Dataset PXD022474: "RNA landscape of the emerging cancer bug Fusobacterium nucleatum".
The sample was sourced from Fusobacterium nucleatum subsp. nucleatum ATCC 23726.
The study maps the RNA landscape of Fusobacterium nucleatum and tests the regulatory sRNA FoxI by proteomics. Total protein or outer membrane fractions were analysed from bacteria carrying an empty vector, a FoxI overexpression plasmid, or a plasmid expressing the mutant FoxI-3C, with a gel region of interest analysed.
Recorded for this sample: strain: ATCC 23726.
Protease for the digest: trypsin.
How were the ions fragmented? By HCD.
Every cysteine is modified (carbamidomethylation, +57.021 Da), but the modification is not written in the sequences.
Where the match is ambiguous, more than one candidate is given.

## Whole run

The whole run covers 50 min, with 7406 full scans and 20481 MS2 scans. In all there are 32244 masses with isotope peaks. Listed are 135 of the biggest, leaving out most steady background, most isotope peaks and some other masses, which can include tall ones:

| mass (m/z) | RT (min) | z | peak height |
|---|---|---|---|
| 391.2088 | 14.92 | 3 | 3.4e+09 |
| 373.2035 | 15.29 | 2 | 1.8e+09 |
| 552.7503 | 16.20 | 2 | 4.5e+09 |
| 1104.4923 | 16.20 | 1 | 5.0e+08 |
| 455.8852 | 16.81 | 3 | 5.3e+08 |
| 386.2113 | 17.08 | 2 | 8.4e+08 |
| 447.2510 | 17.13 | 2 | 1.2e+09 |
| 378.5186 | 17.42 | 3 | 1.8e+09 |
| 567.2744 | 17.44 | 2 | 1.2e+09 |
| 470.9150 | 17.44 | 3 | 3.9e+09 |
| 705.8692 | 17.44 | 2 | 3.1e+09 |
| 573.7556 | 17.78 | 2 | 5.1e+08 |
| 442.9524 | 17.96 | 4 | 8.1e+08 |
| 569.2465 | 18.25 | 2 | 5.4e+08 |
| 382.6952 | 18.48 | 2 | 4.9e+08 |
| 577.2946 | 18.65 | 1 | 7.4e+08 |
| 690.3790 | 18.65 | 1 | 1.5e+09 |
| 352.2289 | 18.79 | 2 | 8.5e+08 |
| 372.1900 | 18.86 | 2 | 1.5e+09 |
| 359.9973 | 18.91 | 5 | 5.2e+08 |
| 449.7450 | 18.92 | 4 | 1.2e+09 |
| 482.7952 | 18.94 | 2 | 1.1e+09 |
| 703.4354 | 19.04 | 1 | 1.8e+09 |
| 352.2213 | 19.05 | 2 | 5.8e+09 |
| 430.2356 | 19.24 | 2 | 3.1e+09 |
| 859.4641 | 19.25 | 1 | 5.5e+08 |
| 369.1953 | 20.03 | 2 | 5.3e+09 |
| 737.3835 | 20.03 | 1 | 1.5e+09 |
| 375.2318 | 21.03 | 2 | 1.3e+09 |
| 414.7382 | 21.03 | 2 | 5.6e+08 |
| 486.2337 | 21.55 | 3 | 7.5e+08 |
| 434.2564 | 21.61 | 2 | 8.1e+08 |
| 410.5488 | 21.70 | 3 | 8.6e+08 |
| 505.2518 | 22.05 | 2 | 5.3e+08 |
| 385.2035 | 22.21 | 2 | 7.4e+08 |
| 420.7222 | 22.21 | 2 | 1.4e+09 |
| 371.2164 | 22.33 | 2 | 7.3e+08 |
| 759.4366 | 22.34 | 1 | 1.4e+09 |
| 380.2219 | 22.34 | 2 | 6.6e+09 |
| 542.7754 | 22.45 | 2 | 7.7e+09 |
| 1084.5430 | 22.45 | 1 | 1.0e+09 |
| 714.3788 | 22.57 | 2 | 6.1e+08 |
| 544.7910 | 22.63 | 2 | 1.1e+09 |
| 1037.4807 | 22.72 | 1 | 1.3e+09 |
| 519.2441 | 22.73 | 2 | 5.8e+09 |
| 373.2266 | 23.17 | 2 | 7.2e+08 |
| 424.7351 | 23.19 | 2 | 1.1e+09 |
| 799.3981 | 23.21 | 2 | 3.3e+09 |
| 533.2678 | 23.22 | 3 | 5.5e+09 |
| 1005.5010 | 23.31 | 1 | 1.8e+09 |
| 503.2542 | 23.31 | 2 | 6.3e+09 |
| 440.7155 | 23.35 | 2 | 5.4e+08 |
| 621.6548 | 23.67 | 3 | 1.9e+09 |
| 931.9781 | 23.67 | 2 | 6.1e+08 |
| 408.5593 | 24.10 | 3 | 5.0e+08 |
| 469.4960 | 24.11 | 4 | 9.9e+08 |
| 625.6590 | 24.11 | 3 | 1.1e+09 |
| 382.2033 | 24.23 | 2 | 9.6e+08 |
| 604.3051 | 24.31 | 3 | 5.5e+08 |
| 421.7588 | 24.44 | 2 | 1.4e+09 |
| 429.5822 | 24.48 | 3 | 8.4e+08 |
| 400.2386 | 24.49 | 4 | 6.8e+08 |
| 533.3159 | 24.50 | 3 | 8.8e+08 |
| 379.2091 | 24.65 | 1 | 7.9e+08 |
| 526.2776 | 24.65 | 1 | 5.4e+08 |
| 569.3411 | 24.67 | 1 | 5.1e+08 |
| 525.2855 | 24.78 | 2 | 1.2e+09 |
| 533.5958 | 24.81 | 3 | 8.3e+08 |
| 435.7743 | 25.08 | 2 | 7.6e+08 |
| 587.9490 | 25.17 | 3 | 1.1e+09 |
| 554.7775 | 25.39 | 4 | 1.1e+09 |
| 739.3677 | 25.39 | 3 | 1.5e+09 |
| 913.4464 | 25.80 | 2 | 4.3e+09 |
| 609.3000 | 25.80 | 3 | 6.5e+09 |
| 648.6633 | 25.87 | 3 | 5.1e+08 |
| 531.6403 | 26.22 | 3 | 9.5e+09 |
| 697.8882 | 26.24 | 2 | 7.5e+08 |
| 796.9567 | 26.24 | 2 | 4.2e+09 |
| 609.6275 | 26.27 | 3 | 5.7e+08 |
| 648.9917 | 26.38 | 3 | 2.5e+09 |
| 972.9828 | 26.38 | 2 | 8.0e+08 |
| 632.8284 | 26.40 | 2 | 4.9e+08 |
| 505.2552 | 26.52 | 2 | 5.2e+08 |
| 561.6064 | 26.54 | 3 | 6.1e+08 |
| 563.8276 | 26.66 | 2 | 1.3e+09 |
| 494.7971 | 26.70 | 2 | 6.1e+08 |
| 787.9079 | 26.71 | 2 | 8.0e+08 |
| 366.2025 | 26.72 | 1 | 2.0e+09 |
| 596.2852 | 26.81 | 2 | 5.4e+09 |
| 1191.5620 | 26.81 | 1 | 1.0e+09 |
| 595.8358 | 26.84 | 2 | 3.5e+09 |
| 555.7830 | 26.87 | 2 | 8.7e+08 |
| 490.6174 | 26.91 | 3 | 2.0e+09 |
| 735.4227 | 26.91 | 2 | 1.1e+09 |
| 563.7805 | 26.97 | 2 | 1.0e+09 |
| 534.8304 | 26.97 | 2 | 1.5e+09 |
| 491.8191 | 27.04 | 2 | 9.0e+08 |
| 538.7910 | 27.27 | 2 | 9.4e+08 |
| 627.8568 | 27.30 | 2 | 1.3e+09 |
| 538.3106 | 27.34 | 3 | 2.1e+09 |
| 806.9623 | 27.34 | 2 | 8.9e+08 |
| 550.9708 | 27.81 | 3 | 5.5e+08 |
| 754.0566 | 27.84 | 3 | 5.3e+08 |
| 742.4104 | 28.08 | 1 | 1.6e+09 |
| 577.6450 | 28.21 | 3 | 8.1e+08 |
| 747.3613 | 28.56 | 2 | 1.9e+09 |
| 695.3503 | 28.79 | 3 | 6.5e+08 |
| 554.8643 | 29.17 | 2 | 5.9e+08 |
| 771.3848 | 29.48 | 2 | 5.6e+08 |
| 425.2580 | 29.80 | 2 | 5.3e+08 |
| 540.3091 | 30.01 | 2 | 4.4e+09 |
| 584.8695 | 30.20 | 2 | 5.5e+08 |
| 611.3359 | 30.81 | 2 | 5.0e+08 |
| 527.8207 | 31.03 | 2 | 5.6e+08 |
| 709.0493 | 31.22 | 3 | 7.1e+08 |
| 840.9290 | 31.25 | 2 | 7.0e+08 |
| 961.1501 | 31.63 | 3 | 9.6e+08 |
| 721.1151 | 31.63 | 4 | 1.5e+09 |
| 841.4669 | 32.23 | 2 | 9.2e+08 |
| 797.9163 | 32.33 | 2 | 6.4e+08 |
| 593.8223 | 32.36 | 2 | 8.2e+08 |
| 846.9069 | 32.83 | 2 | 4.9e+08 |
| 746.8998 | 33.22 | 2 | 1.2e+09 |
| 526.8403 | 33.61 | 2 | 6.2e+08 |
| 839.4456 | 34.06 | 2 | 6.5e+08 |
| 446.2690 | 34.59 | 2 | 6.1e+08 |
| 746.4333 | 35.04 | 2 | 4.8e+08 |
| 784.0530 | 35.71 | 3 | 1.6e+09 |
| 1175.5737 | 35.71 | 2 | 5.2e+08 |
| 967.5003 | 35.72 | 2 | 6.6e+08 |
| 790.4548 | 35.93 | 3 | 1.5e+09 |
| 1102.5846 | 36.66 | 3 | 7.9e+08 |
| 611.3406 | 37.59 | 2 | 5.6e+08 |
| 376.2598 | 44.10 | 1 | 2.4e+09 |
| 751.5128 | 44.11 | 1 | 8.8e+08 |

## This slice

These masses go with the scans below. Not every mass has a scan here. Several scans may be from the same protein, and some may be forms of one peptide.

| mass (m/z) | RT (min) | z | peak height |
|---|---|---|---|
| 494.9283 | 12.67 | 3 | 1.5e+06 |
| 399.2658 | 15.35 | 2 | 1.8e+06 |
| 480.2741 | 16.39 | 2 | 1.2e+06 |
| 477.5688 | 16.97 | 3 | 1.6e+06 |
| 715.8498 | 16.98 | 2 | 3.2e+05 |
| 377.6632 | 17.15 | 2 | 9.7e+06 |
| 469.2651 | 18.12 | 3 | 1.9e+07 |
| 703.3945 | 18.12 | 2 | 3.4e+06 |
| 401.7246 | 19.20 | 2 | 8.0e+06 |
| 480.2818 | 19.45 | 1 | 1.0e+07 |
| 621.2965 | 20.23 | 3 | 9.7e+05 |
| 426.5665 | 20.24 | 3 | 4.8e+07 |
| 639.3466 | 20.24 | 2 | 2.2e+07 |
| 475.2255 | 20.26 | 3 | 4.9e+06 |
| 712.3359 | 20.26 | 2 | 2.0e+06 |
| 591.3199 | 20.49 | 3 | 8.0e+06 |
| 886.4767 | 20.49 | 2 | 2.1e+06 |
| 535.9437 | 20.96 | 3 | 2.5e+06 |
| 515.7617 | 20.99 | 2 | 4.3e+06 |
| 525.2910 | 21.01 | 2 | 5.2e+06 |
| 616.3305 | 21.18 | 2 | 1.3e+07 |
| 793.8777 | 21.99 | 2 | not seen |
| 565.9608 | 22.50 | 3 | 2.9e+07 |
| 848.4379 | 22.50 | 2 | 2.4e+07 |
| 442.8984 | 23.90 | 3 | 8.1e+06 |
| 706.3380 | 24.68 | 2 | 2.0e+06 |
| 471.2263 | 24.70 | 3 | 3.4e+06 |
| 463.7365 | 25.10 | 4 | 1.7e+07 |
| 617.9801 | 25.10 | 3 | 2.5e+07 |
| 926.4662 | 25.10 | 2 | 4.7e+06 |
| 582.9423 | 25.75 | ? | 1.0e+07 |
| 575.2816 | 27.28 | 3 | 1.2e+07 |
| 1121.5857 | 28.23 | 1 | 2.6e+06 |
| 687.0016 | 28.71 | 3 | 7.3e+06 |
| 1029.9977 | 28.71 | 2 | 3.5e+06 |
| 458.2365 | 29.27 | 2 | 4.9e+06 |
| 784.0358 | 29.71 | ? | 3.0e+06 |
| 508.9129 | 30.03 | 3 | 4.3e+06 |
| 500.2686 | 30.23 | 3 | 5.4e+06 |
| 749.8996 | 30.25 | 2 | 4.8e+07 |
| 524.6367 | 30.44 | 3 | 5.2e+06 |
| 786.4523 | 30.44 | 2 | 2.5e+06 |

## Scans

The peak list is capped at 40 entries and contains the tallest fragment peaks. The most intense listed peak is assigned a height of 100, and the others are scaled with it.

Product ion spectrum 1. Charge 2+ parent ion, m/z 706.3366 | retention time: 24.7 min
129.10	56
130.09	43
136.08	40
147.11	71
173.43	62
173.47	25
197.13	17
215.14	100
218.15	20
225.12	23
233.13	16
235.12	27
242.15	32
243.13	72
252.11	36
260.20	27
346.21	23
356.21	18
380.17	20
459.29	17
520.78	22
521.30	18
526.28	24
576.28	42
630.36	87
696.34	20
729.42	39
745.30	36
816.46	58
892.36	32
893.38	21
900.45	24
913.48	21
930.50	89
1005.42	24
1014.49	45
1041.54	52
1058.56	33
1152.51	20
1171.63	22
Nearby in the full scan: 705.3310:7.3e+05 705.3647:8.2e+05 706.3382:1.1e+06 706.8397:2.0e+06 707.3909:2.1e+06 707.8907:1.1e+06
Annotated peaks:
129.10 y1-18
130.09 y1-17
136.08 imm Y
147.11 y1
233.13 a2
260.20 y2
380.17 b3-18
521.30 y4
576.28 y9^2+
900.45 y7
1005.42 b8
1014.49 y8
Plausible peptides:
1) YPHNYTDNFIK (prob. 99%)
Protein: Recombination factor protein RarA (HMPREF0397_0137, D5RAA2)

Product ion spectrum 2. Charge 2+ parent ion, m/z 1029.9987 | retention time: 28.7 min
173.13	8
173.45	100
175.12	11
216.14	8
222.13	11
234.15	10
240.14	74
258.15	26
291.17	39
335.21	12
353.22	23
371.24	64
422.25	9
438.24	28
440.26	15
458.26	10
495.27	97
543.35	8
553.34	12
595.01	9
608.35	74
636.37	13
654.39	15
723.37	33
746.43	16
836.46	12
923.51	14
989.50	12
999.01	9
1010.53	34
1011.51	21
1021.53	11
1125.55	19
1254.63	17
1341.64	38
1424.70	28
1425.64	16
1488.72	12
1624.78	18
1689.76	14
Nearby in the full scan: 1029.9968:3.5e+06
Annotated peaks:
216.14 y2-18
234.15 y2
240.14 b2-18
258.15 b2
291.17 y3
353.22 b3-18
371.24 b3
438.24 y4
440.26 b4-18
458.26 b4
495.27 y5
553.34 b5-18
608.35 y6
654.39 b6-64
723.37 y7
836.46 y8
923.51 y9
1010.53 y10
1125.55 y11
1341.64 y13
Plausible peptides:
1) EKISLM(+15.99)SEDSSLDIGFGSK (prob. 99%)
Protein: FAD dependent oxidoreductase (fixC, D5REM2)

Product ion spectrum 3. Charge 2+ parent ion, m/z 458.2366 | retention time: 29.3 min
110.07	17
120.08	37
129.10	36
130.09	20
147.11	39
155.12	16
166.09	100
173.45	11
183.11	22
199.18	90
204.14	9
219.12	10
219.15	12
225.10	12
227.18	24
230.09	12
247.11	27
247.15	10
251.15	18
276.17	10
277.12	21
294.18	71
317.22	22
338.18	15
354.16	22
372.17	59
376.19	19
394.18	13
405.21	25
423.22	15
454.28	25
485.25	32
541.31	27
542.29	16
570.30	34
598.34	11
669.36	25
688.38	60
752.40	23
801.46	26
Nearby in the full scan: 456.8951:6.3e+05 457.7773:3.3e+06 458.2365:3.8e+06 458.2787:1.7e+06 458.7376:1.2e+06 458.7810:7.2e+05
Annotated peaks:
120.08 imm F
129.10 y1-18
130.09 y1-17
147.11 y1
183.11 b2-64
219.12 a2
247.11 b2
276.17 y2-18
294.18 y2
376.19 internal-VFE
394.18 internal-M(+15.99)VF
405.21 y3-18
423.22 y3
669.36 y5
752.40 y6-64
Plausible peptides:
1) VM(+15.99)VFEFK (prob. 99%)
Protein: Recombination factor protein RarA (HMPREF0397_0137, D5RAA2)

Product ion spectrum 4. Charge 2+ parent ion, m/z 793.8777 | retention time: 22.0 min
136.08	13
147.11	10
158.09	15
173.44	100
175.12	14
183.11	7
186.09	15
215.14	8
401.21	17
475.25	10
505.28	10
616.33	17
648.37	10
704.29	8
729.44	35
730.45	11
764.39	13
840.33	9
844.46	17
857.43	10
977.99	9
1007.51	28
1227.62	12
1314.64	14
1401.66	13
Annotated peaks:
136.08 imm Y
158.09 a2
175.12 y1
186.09 b2
401.21 y3
729.44 y6
844.46 y7
1007.51 y8
1227.62 y10
1314.64 y11
1401.66 y12
Plausible peptides:
1) NASSGYYDLSKPER (prob. 99%)
Protein: Outer membrane autotransporter barrel domain protein (HMPREF0397_1639, D5REK4)

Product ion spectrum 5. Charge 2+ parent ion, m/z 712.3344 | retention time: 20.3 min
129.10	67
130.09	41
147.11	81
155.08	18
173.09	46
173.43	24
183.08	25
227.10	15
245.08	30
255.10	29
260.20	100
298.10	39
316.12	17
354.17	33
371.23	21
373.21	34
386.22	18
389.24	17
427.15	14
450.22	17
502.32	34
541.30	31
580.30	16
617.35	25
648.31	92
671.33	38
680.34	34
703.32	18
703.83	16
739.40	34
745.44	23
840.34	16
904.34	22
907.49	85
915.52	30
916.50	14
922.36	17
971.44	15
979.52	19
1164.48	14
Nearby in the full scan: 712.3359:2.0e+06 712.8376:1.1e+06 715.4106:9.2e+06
Annotated peaks:
129.10 y1-18
130.09 y1-17
147.11 y1
173.09 a2
183.08 b2-18
245.08 internal-DE
260.20 y2
298.10 b3-18
316.12 b3
371.23 y3-18
389.24 y3
427.15 b4-18
502.32 y4
617.35 y5
680.34 prec-64^2+
703.32 prec-18^2+
703.83 prec-17^2+
745.44 y6
904.34 b8-18
915.52 y8-64
922.36 b8
971.44 b9-64
979.52 y8
1164.48 b10
Plausible peptides:
1) EADESM(+15.99)KDIELK (prob. 99%)
Protein: Outer membrane autotransporter barrel domain protein (HMPREF0397_1639, D5REK4)

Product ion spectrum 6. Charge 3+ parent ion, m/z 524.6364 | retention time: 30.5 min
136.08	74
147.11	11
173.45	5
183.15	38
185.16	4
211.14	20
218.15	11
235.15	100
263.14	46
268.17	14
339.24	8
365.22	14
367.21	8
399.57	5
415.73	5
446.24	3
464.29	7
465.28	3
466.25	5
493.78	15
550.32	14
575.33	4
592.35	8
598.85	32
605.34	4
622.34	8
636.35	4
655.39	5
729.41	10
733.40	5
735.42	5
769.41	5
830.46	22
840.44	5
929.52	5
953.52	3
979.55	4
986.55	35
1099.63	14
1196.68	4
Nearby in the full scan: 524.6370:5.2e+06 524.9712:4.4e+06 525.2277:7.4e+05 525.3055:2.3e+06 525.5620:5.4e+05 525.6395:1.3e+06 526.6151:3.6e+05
Annotated peaks:
136.08 imm Y
147.11 y1
183.15 internal-LP-28
211.14 internal-LP
218.15 y2
235.15 a2
263.14 b2
268.17 internal-PLG
365.22 y3
399.57 y11^3+
415.73 y7^2+
446.24 internal-QVFA
464.29 y4
493.78 y9^2+
550.32 y10^2+
575.33 y5-17
592.35 y5
598.85 y11^2+
605.34 internal-PLGVTH
655.39 y12^2+
729.41 y6
830.46 y7
929.52 y8
986.55 y9
1099.63 y10
1196.68 y11
Plausible peptides:
1) YVLPLGVTHQVFAK (prob. 99%)
Protein: Outer membrane autotransporter barrel domain protein (HMPREF0397_1639, D5REK4)

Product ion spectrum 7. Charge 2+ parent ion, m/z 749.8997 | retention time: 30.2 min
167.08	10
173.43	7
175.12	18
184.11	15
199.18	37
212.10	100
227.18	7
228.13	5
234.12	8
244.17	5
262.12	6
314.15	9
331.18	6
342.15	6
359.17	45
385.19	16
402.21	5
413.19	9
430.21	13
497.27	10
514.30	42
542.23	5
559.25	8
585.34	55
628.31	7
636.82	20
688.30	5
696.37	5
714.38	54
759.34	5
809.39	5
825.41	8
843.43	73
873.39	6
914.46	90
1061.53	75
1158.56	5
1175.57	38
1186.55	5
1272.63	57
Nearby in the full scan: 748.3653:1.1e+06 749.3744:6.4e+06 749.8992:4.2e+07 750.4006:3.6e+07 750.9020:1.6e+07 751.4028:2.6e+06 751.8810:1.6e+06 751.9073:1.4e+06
Annotated peaks:
175.12 y1
184.11 internal-PN-28
199.18 a2
212.10 internal-PN
227.18 b2
234.12 internal-NF-28
262.12 internal-NF
359.17 internal-PNF
430.21 internal-PNFA
497.27 y4-17
514.30 y4
559.25 internal-PNFAE
585.34 b5
628.31 y11-17^2+
636.82 y11^2+
688.30 internal-PNFAEE
696.37 y6-18
714.38 y6
825.41 y7-18
843.43 y7
914.46 b8
1061.53 y9
1158.56 y10-17
1175.57 y10
1272.63 y11
Plausible peptides:
1) IIPNFAEEAPIER (prob. 99%)
Protein: FAD dependent oxidoreductase (fixC, D5REM2)

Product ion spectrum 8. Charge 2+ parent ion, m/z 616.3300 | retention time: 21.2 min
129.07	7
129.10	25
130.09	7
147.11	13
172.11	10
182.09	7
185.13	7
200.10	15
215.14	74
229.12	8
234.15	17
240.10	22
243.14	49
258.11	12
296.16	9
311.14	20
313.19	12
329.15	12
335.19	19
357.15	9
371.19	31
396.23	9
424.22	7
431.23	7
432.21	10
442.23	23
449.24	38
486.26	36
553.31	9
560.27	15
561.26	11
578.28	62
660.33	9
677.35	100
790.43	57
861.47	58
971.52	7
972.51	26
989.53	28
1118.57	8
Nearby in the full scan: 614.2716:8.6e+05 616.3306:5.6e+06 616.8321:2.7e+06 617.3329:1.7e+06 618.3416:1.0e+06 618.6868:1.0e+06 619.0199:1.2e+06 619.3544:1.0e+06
Annotated peaks:
129.10 y1-18
130.09 y1-17
147.11 y1
172.11 internal-QA-28
185.13 internal-AI
200.10 internal-QA
215.14 a2
229.12 internal-VE
234.15 y2
240.10 internal-EQ-18
243.14 b2
258.11 internal-EQ
311.14 internal-EQA-18
313.19 internal-QAI
329.15 internal-EQA
335.19 y3
371.19 b3
424.22 b4-18
432.21 y4-17
442.23 b4
449.24 y4
486.26 y9-18^2+
560.27 y5-18
578.28 y5
677.35 y6
790.43 y7
861.47 y8
971.52 y9-18
972.51 y9-17
989.53 y9
1118.57 y10
Plausible peptides:
1) IEQAIVENTSK (prob. 99%)
Protein: Uncharacterized protein (HMPREF0397_0092, D5RA57)

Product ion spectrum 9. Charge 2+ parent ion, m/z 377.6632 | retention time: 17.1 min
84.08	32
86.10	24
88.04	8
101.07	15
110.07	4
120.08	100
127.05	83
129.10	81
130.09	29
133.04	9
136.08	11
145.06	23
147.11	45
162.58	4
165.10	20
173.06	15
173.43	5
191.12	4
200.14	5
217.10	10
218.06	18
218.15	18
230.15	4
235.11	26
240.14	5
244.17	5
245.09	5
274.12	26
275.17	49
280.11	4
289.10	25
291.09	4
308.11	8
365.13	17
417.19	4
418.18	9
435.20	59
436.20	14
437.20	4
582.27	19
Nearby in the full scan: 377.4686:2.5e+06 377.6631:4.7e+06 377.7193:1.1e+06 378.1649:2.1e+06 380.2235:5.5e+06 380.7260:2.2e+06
Annotated peaks:
84.08 imm K-17
88.04 imm D
120.08 imm F
129.10 y1-18
130.09 y1-17
133.04 imm C(cam)
145.06 a2
147.11 y1
173.06 b2
200.14 y2-18
218.06 internal-CG
218.15 y2
275.17 y3
280.11 internal-FC-28
289.10 internal-CGA
308.11 internal-FC
365.13 internal-FCG
417.19 y4-18
418.18 y4-17
435.20 y4
582.27 y5
Plausible peptides:
1) GDFCGAK (prob. 90%)
Protein: FAD dependent oxidoreductase (fixC, D5REM2)

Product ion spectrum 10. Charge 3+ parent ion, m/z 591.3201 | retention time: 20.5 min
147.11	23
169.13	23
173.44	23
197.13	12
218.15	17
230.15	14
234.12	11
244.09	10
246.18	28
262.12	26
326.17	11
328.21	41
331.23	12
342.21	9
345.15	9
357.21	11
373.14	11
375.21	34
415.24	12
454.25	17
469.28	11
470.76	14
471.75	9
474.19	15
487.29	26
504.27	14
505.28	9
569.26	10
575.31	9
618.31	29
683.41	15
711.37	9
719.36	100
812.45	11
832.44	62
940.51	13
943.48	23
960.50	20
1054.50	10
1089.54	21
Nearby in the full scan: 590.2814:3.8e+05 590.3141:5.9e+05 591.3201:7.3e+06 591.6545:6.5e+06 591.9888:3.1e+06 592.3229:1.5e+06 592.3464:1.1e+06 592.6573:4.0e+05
Annotated peaks:
147.11 y1
169.13 internal-PV-28
197.13 internal-PV
230.15 b2
244.09 internal-NE
246.18 y2
326.17 internal-EPV
342.21 b6^2+
469.28 b4-18
470.76 b8^2+
471.75 y8-18^2+
474.19 internal-TNEE
487.29 b4
618.31 y5
683.41 b6
719.36 y6
812.45 b7
832.44 y7
940.51 b8
943.48 y8-17
960.50 y8
1089.54 y9
Plausible peptides:
1) TKKEPVEQLTNEEVK (prob. 99%)
Protein: Uncharacterized protein (HMPREF0397_0092, D5RA57)

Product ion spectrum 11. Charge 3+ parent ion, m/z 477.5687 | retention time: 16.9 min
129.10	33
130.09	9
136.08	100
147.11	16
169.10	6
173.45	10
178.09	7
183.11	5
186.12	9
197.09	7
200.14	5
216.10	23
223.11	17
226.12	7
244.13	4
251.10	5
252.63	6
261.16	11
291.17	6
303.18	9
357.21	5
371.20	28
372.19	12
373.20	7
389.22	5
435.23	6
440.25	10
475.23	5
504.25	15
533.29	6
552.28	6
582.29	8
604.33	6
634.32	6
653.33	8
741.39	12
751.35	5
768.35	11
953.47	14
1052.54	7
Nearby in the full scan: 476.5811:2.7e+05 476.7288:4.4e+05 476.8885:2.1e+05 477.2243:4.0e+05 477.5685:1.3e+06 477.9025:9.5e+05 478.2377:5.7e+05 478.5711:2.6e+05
Annotated peaks:
129.10 y1-18
130.09 y1-17
136.08 imm Y
147.11 y1
186.12 internal-GK
216.10 internal-SQ
223.11 a2
244.13 y2-17
251.10 b2
261.16 y2
372.19 y3-17
389.22 y3
552.28 y4
582.29 y10-17^2+
634.32 y11^2+
653.33 y5
768.35 y6
953.47 y8
1052.54 y9
Plausible peptides:
1) YSQVGKDTYQNK (prob. 99%)
Protein: Outer membrane autotransporter barrel domain protein (HMPREF0397_1639, D5REK4)

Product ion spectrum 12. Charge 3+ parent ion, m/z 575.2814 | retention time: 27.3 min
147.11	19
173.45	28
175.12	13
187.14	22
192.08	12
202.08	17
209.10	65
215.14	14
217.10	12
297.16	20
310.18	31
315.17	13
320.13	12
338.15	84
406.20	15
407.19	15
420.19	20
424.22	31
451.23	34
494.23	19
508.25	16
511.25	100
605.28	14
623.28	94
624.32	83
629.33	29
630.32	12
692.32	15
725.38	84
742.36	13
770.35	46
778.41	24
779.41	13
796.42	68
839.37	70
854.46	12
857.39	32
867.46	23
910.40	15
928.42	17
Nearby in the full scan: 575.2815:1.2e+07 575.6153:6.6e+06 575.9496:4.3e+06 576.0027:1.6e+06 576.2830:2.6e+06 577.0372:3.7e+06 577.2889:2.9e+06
Annotated peaks:
147.11 y1
187.14 internal-TL-28
202.08 internal-SN
209.10 b2
215.14 internal-TL
297.16 internal-LSN-18
310.18 y2
315.17 internal-LSN
320.13 b3-18
338.15 b3
407.19 y3-17
420.19 b8-18^2+
424.22 y3
451.23 b4
508.25 b5
511.25 y4
605.28 b6-18
623.28 b6
725.38 y6
770.35 b7
778.41 y7-18
779.41 y7-17
796.42 y7
839.37 b8-18
857.39 b8
867.46 y8
910.40 b9-18
928.42 b9
Plausible peptides:
1) AHEIGDFSAATLSNYK (prob. 99%)
Protein: FAD dependent oxidoreductase (fixC, D5REM2)

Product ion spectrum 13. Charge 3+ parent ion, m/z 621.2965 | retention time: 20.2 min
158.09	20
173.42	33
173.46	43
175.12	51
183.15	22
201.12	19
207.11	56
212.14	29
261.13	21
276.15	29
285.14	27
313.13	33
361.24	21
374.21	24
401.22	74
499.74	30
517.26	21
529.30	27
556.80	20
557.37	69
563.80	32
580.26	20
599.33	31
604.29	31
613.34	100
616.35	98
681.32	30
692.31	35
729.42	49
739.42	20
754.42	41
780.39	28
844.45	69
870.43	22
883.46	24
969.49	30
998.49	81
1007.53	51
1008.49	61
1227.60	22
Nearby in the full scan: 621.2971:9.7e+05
Compared with scan 4, the neutral mass is about 275.13 Da heavier. The peaks in common include that scan's y1, y3, y6, y7, y8 and y10.
Annotated peaks:
158.09 y1-17
175.12 y1
212.14 b2-64
401.22 y3
529.30 y4
616.35 y5
692.31 b7
729.42 y6
844.45 y7
1007.53 y8
1227.60 y10
Plausible peptides:
1) M(+15.99)KNASSGYYDLSKPER (prob. 99%)
Protein: Outer membrane autotransporter barrel domain protein (HMPREF0397_1639, D5REK4)

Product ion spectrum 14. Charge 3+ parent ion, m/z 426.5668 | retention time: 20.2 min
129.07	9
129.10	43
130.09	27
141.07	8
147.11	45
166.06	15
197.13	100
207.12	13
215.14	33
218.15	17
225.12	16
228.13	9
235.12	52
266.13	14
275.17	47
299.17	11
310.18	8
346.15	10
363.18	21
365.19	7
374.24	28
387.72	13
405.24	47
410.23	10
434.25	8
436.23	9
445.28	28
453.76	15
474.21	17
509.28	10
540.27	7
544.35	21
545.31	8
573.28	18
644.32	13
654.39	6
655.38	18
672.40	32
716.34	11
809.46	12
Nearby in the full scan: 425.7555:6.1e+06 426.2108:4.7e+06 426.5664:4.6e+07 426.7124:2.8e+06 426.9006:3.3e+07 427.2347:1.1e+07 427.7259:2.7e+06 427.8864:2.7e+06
Annotated peaks:
129.07 internal-GA
129.10 y1-18
130.09 y1-17
147.11 y1
207.12 internal-PH-28
215.14 a2
218.15 y2
225.12 b2-18
228.13 internal-QV
235.12 internal-PH
266.13 internal-HQ
275.17 y3
299.17 internal-QVA
363.18 internal-PHQ
365.19 internal-HQV
374.24 y4
405.24 y8^2+
436.23 internal-HQVA
445.28 y5
453.76 y9^2+
509.28 y10-18^2+
544.35 y6
655.38 y7-17
672.40 y7
716.34 b6-18
809.46 y8
Plausible peptides:
1) ELEPHQVAVGAK (prob. 99%)
Protein: FAD dependent oxidoreductase (fixC, D5REM2)

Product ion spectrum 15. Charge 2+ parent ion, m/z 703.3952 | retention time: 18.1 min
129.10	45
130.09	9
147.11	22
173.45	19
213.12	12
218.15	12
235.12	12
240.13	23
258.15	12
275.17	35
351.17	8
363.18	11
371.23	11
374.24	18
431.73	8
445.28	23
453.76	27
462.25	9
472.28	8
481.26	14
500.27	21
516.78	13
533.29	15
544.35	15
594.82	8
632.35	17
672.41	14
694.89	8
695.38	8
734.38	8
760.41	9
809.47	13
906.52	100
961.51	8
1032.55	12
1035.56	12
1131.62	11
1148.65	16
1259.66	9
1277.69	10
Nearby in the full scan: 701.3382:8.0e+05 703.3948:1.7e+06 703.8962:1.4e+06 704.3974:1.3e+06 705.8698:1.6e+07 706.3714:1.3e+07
Compared with scan 14, the neutral mass is about 128.10 Da heavier. Shared peaks include that scan's y2, y3, y4, y5, y6, y7, y8 and y9^2+.
Annotated peaks:
129.10 y1-18
130.09 y1-17
147.11 y1
218.15 y2
235.12 internal-PH
240.13 b2-18
258.15 b2
275.17 y3
363.18 internal-PHQ
371.23 b3
374.24 y4
431.73 b7^2+
445.28 y5
453.76 y9^2+
462.25 internal-PHQV
472.28 a4
481.26 b8^2+
500.27 b4
516.78 b9^2+
533.29 internal-PHQVA
544.35 y6
594.82 b11^2+
632.35 internal-PHQVAV
672.41 y7
694.89 prec-17^2+
695.38 prec-17^2+ iso1
734.38 b6
809.47 y8
906.52 y9
961.51 b8
1032.55 b9
1035.56 y10
1131.62 b10
1148.65 y11
1277.69 y12
Plausible peptides:
1) KELEPHQVAVGAK (prob. 99%)
Protein: FAD dependent oxidoreductase (fixC, D5REM2)

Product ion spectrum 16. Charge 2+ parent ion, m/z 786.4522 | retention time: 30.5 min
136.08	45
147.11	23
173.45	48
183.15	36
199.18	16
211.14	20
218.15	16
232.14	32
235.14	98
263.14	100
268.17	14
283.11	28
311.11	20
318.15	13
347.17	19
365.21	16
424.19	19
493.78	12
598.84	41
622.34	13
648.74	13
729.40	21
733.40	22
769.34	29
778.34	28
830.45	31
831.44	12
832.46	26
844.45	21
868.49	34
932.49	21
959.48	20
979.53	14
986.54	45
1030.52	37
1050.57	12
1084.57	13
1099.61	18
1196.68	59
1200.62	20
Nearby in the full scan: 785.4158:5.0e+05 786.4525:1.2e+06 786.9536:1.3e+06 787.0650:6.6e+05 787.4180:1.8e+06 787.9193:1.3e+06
Same neutral mass as scan 6, at another charge and at about the same time. Recurring here: that scan's y3, y6, y7, y9, y9^2+, y10, y11 and y11^2+.
Annotated peaks:
136.08 imm Y
147.11 y1
183.15 internal-LP-28
211.14 internal-LP
218.15 y2
235.14 a2
263.14 b2
268.17 internal-PLG
365.21 y3
493.78 y9^2+
598.84 y11^2+
729.40 y6
830.45 y7
986.54 y9
1099.61 y10
1196.68 y11
Plausible peptides:
1) YVLPLGVTHQVFAK (prob. 99%)
Protein: Outer membrane autotransporter barrel domain protein (HMPREF0397_1639, D5REK4)

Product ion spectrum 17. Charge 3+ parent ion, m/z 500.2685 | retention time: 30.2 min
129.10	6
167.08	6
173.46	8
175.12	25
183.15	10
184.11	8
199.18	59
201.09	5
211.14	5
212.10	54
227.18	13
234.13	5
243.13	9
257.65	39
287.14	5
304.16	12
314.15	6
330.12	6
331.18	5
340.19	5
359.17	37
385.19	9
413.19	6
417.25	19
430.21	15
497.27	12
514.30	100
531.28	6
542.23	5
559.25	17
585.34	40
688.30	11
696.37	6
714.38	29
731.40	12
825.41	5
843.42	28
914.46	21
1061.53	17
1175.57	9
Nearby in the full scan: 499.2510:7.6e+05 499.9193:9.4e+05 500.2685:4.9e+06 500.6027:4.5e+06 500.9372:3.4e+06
The same neutral mass as scan 7, in a different charge state and at about the same time. Recurring here: that scan's b5, b8, y1, y4, y6, y7, y9 and y10.
Annotated peaks:
175.12 y1
183.15 internal-IP-28
184.11 internal-PN-28
199.18 a2
201.09 internal-AE
211.14 internal-IP
212.10 internal-PN
227.18 b2
243.13 internal-IE
257.65 y4^2+
287.14 y2-17
304.16 y2
340.19 internal-PIE
359.17 internal-PNF
417.25 y3
430.21 internal-PNFA
497.27 y4-17
514.30 y4
559.25 internal-PNFAE
585.34 b5
688.30 internal-PNFAEE
696.37 y6-18
714.38 y6
825.41 y7-18
843.42 y7
914.46 b8
1061.53 y9
1175.57 y10
Plausible peptides:
1) IIPNFAEEAPIER (prob. 99%)
Protein: FAD dependent oxidoreductase (fixC, D5REM2)

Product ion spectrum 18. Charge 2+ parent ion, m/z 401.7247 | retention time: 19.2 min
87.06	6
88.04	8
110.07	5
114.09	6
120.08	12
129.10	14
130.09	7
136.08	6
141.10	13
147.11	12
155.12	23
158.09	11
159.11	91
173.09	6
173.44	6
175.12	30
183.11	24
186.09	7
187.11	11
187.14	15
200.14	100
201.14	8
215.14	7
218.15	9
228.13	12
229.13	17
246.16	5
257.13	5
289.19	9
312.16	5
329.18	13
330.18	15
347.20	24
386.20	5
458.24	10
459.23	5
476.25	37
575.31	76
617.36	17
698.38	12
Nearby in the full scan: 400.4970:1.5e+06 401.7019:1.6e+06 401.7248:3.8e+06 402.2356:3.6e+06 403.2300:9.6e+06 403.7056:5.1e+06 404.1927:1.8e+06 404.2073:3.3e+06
Annotated peaks:
87.06 a1
158.09 y1-17
173.09 internal-TA
175.12 y1
200.14 a2
228.13 b2
246.16 y2
330.18 y3-17
347.20 y3
458.24 y4-18
476.25 y4
575.31 y5
Plausible peptides:
1) NIVETAR (prob. 99%)
Protein: Recombination factor protein RarA (HMPREF0397_0137, D5RAA2)

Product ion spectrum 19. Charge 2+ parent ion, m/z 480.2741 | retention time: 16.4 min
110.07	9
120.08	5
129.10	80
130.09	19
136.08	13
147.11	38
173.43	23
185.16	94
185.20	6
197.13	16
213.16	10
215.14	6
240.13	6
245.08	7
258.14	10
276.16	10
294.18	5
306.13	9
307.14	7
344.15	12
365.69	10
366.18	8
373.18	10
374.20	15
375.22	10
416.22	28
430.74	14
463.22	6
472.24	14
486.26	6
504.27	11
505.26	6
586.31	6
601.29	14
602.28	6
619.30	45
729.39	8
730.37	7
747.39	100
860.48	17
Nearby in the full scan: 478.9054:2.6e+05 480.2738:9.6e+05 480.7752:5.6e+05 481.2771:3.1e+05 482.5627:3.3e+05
Annotated peaks:
129.10 y1-18
130.09 y1-17
147.11 y1
185.16 a2
213.16 b2
245.08 internal-DE
258.14 y2-18
276.16 y2
344.15 internal-DEV
365.69 y6-17^2+
373.18 internal-KDE
374.20 y6^2+
375.22 y3
430.74 y7^2+
472.24 internal-KDEV
486.26 y4-18
504.27 y4
601.29 y5-18
602.28 y5-17
619.30 y5
730.37 y6-17
747.39 y6
860.48 y7
Plausible peptides:
1) VIKDEVEK (prob. 99%)
Protein: Uncharacterized protein (HMPREF0397_0092, D5RA57)

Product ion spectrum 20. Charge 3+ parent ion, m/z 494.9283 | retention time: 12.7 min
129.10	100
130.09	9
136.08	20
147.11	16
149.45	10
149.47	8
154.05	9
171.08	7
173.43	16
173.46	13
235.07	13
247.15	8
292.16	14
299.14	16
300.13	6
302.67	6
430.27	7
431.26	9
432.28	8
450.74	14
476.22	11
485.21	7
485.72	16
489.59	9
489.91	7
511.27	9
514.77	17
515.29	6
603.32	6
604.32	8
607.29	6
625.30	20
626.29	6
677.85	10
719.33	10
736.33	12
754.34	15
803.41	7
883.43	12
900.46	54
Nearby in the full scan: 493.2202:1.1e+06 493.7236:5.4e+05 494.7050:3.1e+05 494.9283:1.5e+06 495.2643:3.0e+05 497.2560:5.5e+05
Annotated peaks:
129.10 y1-18
130.09 y1-17
136.08 imm Y
147.11 y1
292.16 b2
450.74 y8^2+
511.27 internal-PGNNK
514.77 y9^2+
604.32 b10^2+
677.85 y11^2+
803.41 y7
883.43 y8-17
900.46 y8
Plausible peptides:
1) KYYKPGNNKNEK (prob. 99%)
Protein: Recombination factor protein RarA (HMPREF0397_0137, D5RAA2)

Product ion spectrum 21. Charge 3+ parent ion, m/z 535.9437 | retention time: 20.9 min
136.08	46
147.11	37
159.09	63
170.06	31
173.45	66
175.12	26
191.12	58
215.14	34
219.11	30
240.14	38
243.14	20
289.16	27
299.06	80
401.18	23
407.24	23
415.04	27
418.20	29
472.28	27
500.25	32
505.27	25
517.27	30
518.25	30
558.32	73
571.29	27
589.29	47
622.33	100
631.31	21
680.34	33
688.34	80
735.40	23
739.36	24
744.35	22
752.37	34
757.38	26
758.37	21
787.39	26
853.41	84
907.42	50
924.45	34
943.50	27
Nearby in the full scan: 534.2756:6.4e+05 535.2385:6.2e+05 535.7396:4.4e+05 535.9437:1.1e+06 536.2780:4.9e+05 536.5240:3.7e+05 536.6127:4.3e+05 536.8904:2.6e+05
Annotated peaks:
147.11 y1
215.14 a2
243.14 b2
407.24 y3
558.32 y5-64
622.33 y5
735.40 y6
739.36 b6-18
757.38 b6
853.41 b7-18
Plausible peptides:
1) IEKEQENISQM(+15.99)LK (prob. 99%)
Protein: Outer membrane autotransporter barrel domain protein (HMPREF0397_1639, D5REK4)

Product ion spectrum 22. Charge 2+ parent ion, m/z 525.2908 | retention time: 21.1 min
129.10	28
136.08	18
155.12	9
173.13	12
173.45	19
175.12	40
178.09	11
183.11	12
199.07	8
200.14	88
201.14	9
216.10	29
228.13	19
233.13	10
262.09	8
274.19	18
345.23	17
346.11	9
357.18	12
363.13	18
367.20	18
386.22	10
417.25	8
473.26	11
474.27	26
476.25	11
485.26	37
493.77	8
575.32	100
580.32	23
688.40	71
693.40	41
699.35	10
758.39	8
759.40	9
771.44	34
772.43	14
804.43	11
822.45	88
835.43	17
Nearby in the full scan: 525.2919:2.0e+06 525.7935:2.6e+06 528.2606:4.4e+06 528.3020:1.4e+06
Annotated peaks:
136.08 imm Y
175.12 y1
200.14 a2
201.14 a2 iso1
228.13 b2
357.18 b3
580.32 y4
693.40 y5
804.43 y6-18
822.45 y6
Plausible peptides:
1) NIELYNKR (prob. 98%)
Protein: Recombination factor protein RarA (HMPREF0397_0137, D5RAA2)

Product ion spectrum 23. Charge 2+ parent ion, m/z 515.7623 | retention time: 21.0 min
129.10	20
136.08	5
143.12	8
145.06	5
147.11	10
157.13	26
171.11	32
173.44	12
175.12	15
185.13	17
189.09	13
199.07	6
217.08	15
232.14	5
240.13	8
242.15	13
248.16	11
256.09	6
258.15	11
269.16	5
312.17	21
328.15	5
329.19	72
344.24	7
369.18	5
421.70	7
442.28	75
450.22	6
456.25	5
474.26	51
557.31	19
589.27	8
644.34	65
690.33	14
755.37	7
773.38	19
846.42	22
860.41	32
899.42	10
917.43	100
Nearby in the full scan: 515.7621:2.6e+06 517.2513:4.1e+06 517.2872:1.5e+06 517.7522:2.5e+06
Annotated peaks:
143.12 a2
145.06 internal-GS
171.11 b2
175.12 y1
189.09 internal-SE-28
199.07 internal-SE-18
217.08 internal-SE
232.14 y2
240.13 b3-18
258.15 b3
312.17 y3-17
329.19 y3
369.18 b4-18
421.70 y8-18^2+
442.28 y4
557.31 y5
644.34 y6
755.37 y7-18
773.38 y7
860.41 y8
899.42 y9-18
917.43 y9
Plausible peptides:
1) IGSESDIPGR (prob. 99%)
Protein: Uncharacterized protein (HMPREF0397_0016, D5R9Y1)

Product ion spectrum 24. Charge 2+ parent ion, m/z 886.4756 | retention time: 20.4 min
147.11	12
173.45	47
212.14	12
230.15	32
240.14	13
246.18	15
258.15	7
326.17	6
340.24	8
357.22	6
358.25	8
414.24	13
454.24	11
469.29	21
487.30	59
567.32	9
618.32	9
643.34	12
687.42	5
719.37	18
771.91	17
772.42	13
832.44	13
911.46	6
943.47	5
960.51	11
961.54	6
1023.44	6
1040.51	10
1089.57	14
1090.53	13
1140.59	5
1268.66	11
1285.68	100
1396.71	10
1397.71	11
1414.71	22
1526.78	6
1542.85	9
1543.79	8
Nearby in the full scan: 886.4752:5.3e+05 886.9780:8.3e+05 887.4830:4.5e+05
Same neutral mass as scan 10, in a different charge state and at about the same time. Shared peaks include that scan's b2, b4, y1, y2, y5, y6, y7 and y8.
Annotated peaks:
147.11 y1
212.14 b2-18
230.15 b2
240.14 internal-KE-18
246.18 y2
258.15 internal-KE
340.24 b3-18
357.22 y3-18
358.25 b3
469.29 b4-18
487.30 b4
567.32 b5-17
618.32 y5
643.34 y11^2+
719.37 y6
771.91 y13^2+
832.44 y7
943.47 y8-17
960.51 y8
1089.57 y9
1268.66 y11-17
1285.68 y11
1396.71 y12-18
1397.71 b12
1414.71 y12
1526.78 b13
Plausible peptides:
1) TKKEPVEQLTNEEVK (prob. 99%)
Protein: Uncharacterized protein (HMPREF0397_0092, D5RA57)

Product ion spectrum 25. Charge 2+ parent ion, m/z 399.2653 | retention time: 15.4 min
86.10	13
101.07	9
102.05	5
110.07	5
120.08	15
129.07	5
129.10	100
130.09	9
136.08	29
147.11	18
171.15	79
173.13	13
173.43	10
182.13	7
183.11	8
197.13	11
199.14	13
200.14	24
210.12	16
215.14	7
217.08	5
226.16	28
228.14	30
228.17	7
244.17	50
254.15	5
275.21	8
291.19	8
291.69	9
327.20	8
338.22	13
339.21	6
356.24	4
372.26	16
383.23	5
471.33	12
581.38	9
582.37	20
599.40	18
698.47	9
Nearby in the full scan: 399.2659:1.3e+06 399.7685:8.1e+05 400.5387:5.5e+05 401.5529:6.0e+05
Annotated peaks:
101.07 imm Q
129.10 y1-18
130.09 y1-17
147.11 y1
171.15 a2
199.14 b2
226.16 y2-18
244.17 y2
291.69 y5-17^2+
327.20 b3
372.26 y3
471.33 y4
582.37 y5-17
599.40 y5
698.47 y6
Plausible peptides:
1) VVQVKPK (prob. 99%)
Protein: Uncharacterized protein (HMPREF0397_0092, D5RA57)

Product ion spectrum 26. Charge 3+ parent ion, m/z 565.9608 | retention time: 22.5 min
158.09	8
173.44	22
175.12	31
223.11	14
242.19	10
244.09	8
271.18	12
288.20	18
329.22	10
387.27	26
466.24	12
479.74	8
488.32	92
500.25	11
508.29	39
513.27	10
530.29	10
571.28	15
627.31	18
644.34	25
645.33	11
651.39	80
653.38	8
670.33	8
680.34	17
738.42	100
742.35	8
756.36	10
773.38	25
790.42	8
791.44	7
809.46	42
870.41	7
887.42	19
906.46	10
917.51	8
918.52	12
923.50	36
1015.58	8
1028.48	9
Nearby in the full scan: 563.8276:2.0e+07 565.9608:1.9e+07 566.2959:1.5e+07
Annotated peaks:
158.09 y1-17
175.12 y1
242.19 b2
244.09 internal-NE
271.18 y2-17
288.20 y2
329.22 b3
387.27 y3
479.74 b9^2+
488.32 y4
530.29 b5
627.31 b6-17
644.34 b6
651.39 y5
738.42 y6
773.38 b7
791.44 y7-18
809.46 y7
887.42 b8
906.46 y8-17
923.50 y8
Plausible peptides:
1) KLSSNNENASYTVLR (prob. 99%)
Protein: FAD dependent oxidoreductase (fixC, D5REM2)

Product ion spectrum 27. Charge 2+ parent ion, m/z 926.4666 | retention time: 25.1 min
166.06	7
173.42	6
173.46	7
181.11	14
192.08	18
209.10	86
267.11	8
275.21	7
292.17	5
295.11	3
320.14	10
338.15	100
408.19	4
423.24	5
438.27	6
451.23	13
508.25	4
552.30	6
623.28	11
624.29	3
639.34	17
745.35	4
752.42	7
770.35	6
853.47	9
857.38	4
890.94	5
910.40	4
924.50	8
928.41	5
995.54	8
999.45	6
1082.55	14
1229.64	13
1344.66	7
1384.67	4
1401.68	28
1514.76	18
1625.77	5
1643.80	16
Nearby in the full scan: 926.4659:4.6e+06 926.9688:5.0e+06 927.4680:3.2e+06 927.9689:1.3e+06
Compared with scan 12, this peptide measures about 128.10 Da heavier. Recurring here: scan 12's b2, b3, b4, b5, b6, b7, b8 and b9. Shifted by that mass: that scan's y1 to 275.21 (y2 here), y2 to 438.27 (y3 here), y4 to 639.34 (y5 here), y6 to 853.47 (y7 here), y7 to 924.50 (y8 here).
Annotated peaks:
181.11 a2
209.10 b2
267.11 internal-HE
275.21 y2
292.17 internal-YK
320.14 b3-18
338.15 b3
438.27 y3
451.23 b4
508.25 b5
552.30 y4
623.28 b6
639.34 y5
752.42 y6
770.35 b7
853.47 y7
857.38 b8
890.94 y16^2+
910.40 b9-18
924.50 y8
928.41 b9
995.54 y9
999.45 b10
1229.64 y11
1344.66 y12
1384.67 y13-17
1401.68 y13
1514.76 y14
1643.80 y15
Plausible peptides:
1) AHEIGDFSAATLSNYKK (prob. 99%)
Protein: FAD dependent oxidoreductase (fixC, D5REM2)

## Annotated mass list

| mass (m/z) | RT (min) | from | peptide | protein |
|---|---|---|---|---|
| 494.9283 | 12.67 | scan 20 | KYYKPGNNKNEK | Recombination factor protein RarA (D5RAA2) |
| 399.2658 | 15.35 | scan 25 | VVQVKPK | Uncharacterized protein (D5RA57) |
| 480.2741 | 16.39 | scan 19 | VIKDEVEK | Uncharacterized protein (D5RA57) |
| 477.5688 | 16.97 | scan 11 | YSQVGKDTYQNK | Outer membrane autotransporter barrel domain protein (D5REK4) |
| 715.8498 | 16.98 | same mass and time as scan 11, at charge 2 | YSQVGKDTYQNK | Outer membrane autotransporter barrel domain protein (D5REK4) |
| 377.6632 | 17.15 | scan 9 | GDFCGAK | fixC |
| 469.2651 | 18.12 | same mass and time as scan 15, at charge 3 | KELEPHQVAVGAK | fixC |
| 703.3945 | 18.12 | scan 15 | KELEPHQVAVGAK | fixC |
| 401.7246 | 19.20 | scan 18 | NIVETAR | Recombination factor protein RarA (D5RAA2) |
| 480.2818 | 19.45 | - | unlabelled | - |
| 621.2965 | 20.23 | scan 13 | M(+15.99)KNASSGYYDLSKPER | Outer membrane autotransporter barrel domain protein (D5REK4) |
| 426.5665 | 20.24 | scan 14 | ELEPHQVAVGAK | fixC |
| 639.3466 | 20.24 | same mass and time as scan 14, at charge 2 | ELEPHQVAVGAK | fixC |
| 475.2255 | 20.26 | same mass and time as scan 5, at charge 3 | EADESM(+15.99)KDIELK | Outer membrane autotransporter barrel domain protein (D5REK4) |
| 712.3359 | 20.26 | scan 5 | EADESM(+15.99)KDIELK | Outer membrane autotransporter barrel domain protein (D5REK4) |
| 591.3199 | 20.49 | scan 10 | TKKEPVEQLTNEEVK | Uncharacterized protein (D5RA57) |
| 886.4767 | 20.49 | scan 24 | TKKEPVEQLTNEEVK | Uncharacterized protein (D5RA57) |
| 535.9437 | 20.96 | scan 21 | IEKEQENISQM(+15.99)LK | Outer membrane autotransporter barrel domain protein (D5REK4) |
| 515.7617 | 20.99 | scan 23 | IGSESDIPGR | Uncharacterized protein (D5R9Y1) |
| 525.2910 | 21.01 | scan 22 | NIELYNKR | Recombination factor protein RarA (D5RAA2) |
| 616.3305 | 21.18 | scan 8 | IEQAIVENTSK | Uncharacterized protein (D5RA57) |
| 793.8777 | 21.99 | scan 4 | NASSGYYDLSKPER | Outer membrane autotransporter barrel domain protein (D5REK4) |
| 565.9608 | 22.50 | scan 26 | KLSSNNENASYTVLR | fixC |
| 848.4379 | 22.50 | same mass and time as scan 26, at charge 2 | KLSSNNENASYTVLR | fixC |
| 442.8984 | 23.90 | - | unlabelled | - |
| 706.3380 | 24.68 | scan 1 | YPHNYTDNFIK | Recombination factor protein RarA (D5RAA2) |
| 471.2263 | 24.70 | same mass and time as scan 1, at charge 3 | YPHNYTDNFIK | Recombination factor protein RarA (D5RAA2) |
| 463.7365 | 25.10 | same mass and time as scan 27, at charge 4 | AHEIGDFSAATLSNYKK | fixC |
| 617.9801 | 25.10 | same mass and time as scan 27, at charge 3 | AHEIGDFSAATLSNYKK | fixC |
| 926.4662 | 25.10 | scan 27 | AHEIGDFSAATLSNYKK | fixC |
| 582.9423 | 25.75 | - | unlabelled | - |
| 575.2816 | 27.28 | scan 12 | AHEIGDFSAATLSNYK | fixC |
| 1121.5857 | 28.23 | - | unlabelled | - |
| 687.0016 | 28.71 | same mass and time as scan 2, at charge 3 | EKISLM(+15.99)SEDSSLDIGFGSK | fixC |
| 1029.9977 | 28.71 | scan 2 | EKISLM(+15.99)SEDSSLDIGFGSK | fixC |
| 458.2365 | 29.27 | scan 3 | VM(+15.99)VFEFK | Recombination factor protein RarA (D5RAA2) |
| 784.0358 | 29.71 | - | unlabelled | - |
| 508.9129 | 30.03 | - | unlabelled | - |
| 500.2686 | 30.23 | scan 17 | IIPNFAEEAPIER | fixC |
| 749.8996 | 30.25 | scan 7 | IIPNFAEEAPIER | fixC |
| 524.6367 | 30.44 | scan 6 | YVLPLGVTHQVFAK | Outer membrane autotransporter barrel domain protein (D5REK4) |
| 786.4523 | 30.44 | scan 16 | YVLPLGVTHQVFAK | Outer membrane autotransporter barrel domain protein (D5REK4) |

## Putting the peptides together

- Scans 1, 3, 18, 20 and 22: 5 peptides of Recombination factor protein RarA (HMPREF0397_0137, D5RAA2). These scans cover residues 91-97, 99-106, 156-162, 365-375 and 384-395 of its 407 residues.
- Scans 2, 7, 9, 12, 14, 15, 17, 26 and 27: 8 peptides of FAD dependent oxidoreductase (fixC, D5REM2). These scans cover residues 37-43, 58-70, 75-108, 175-187 and 335-351 of its 431 residues.
- Scans 4, 5, 6, 11, 13, 16 and 21: 6 peptides of Outer membrane autotransporter barrel domain protein (HMPREF0397_1639, D5REK4). These scans cover residues 56-80, 3285-3296, 3367-3380 and 3401-3416 of its 3461 residues.
- Scans 8, 10, 19, 24 and 25: 4 peptides of Uncharacterized protein (HMPREF0397_0092, D5RA57). These scans cover residues 13-19, 56-66, 161-168 and 231-245 of its 261 residues.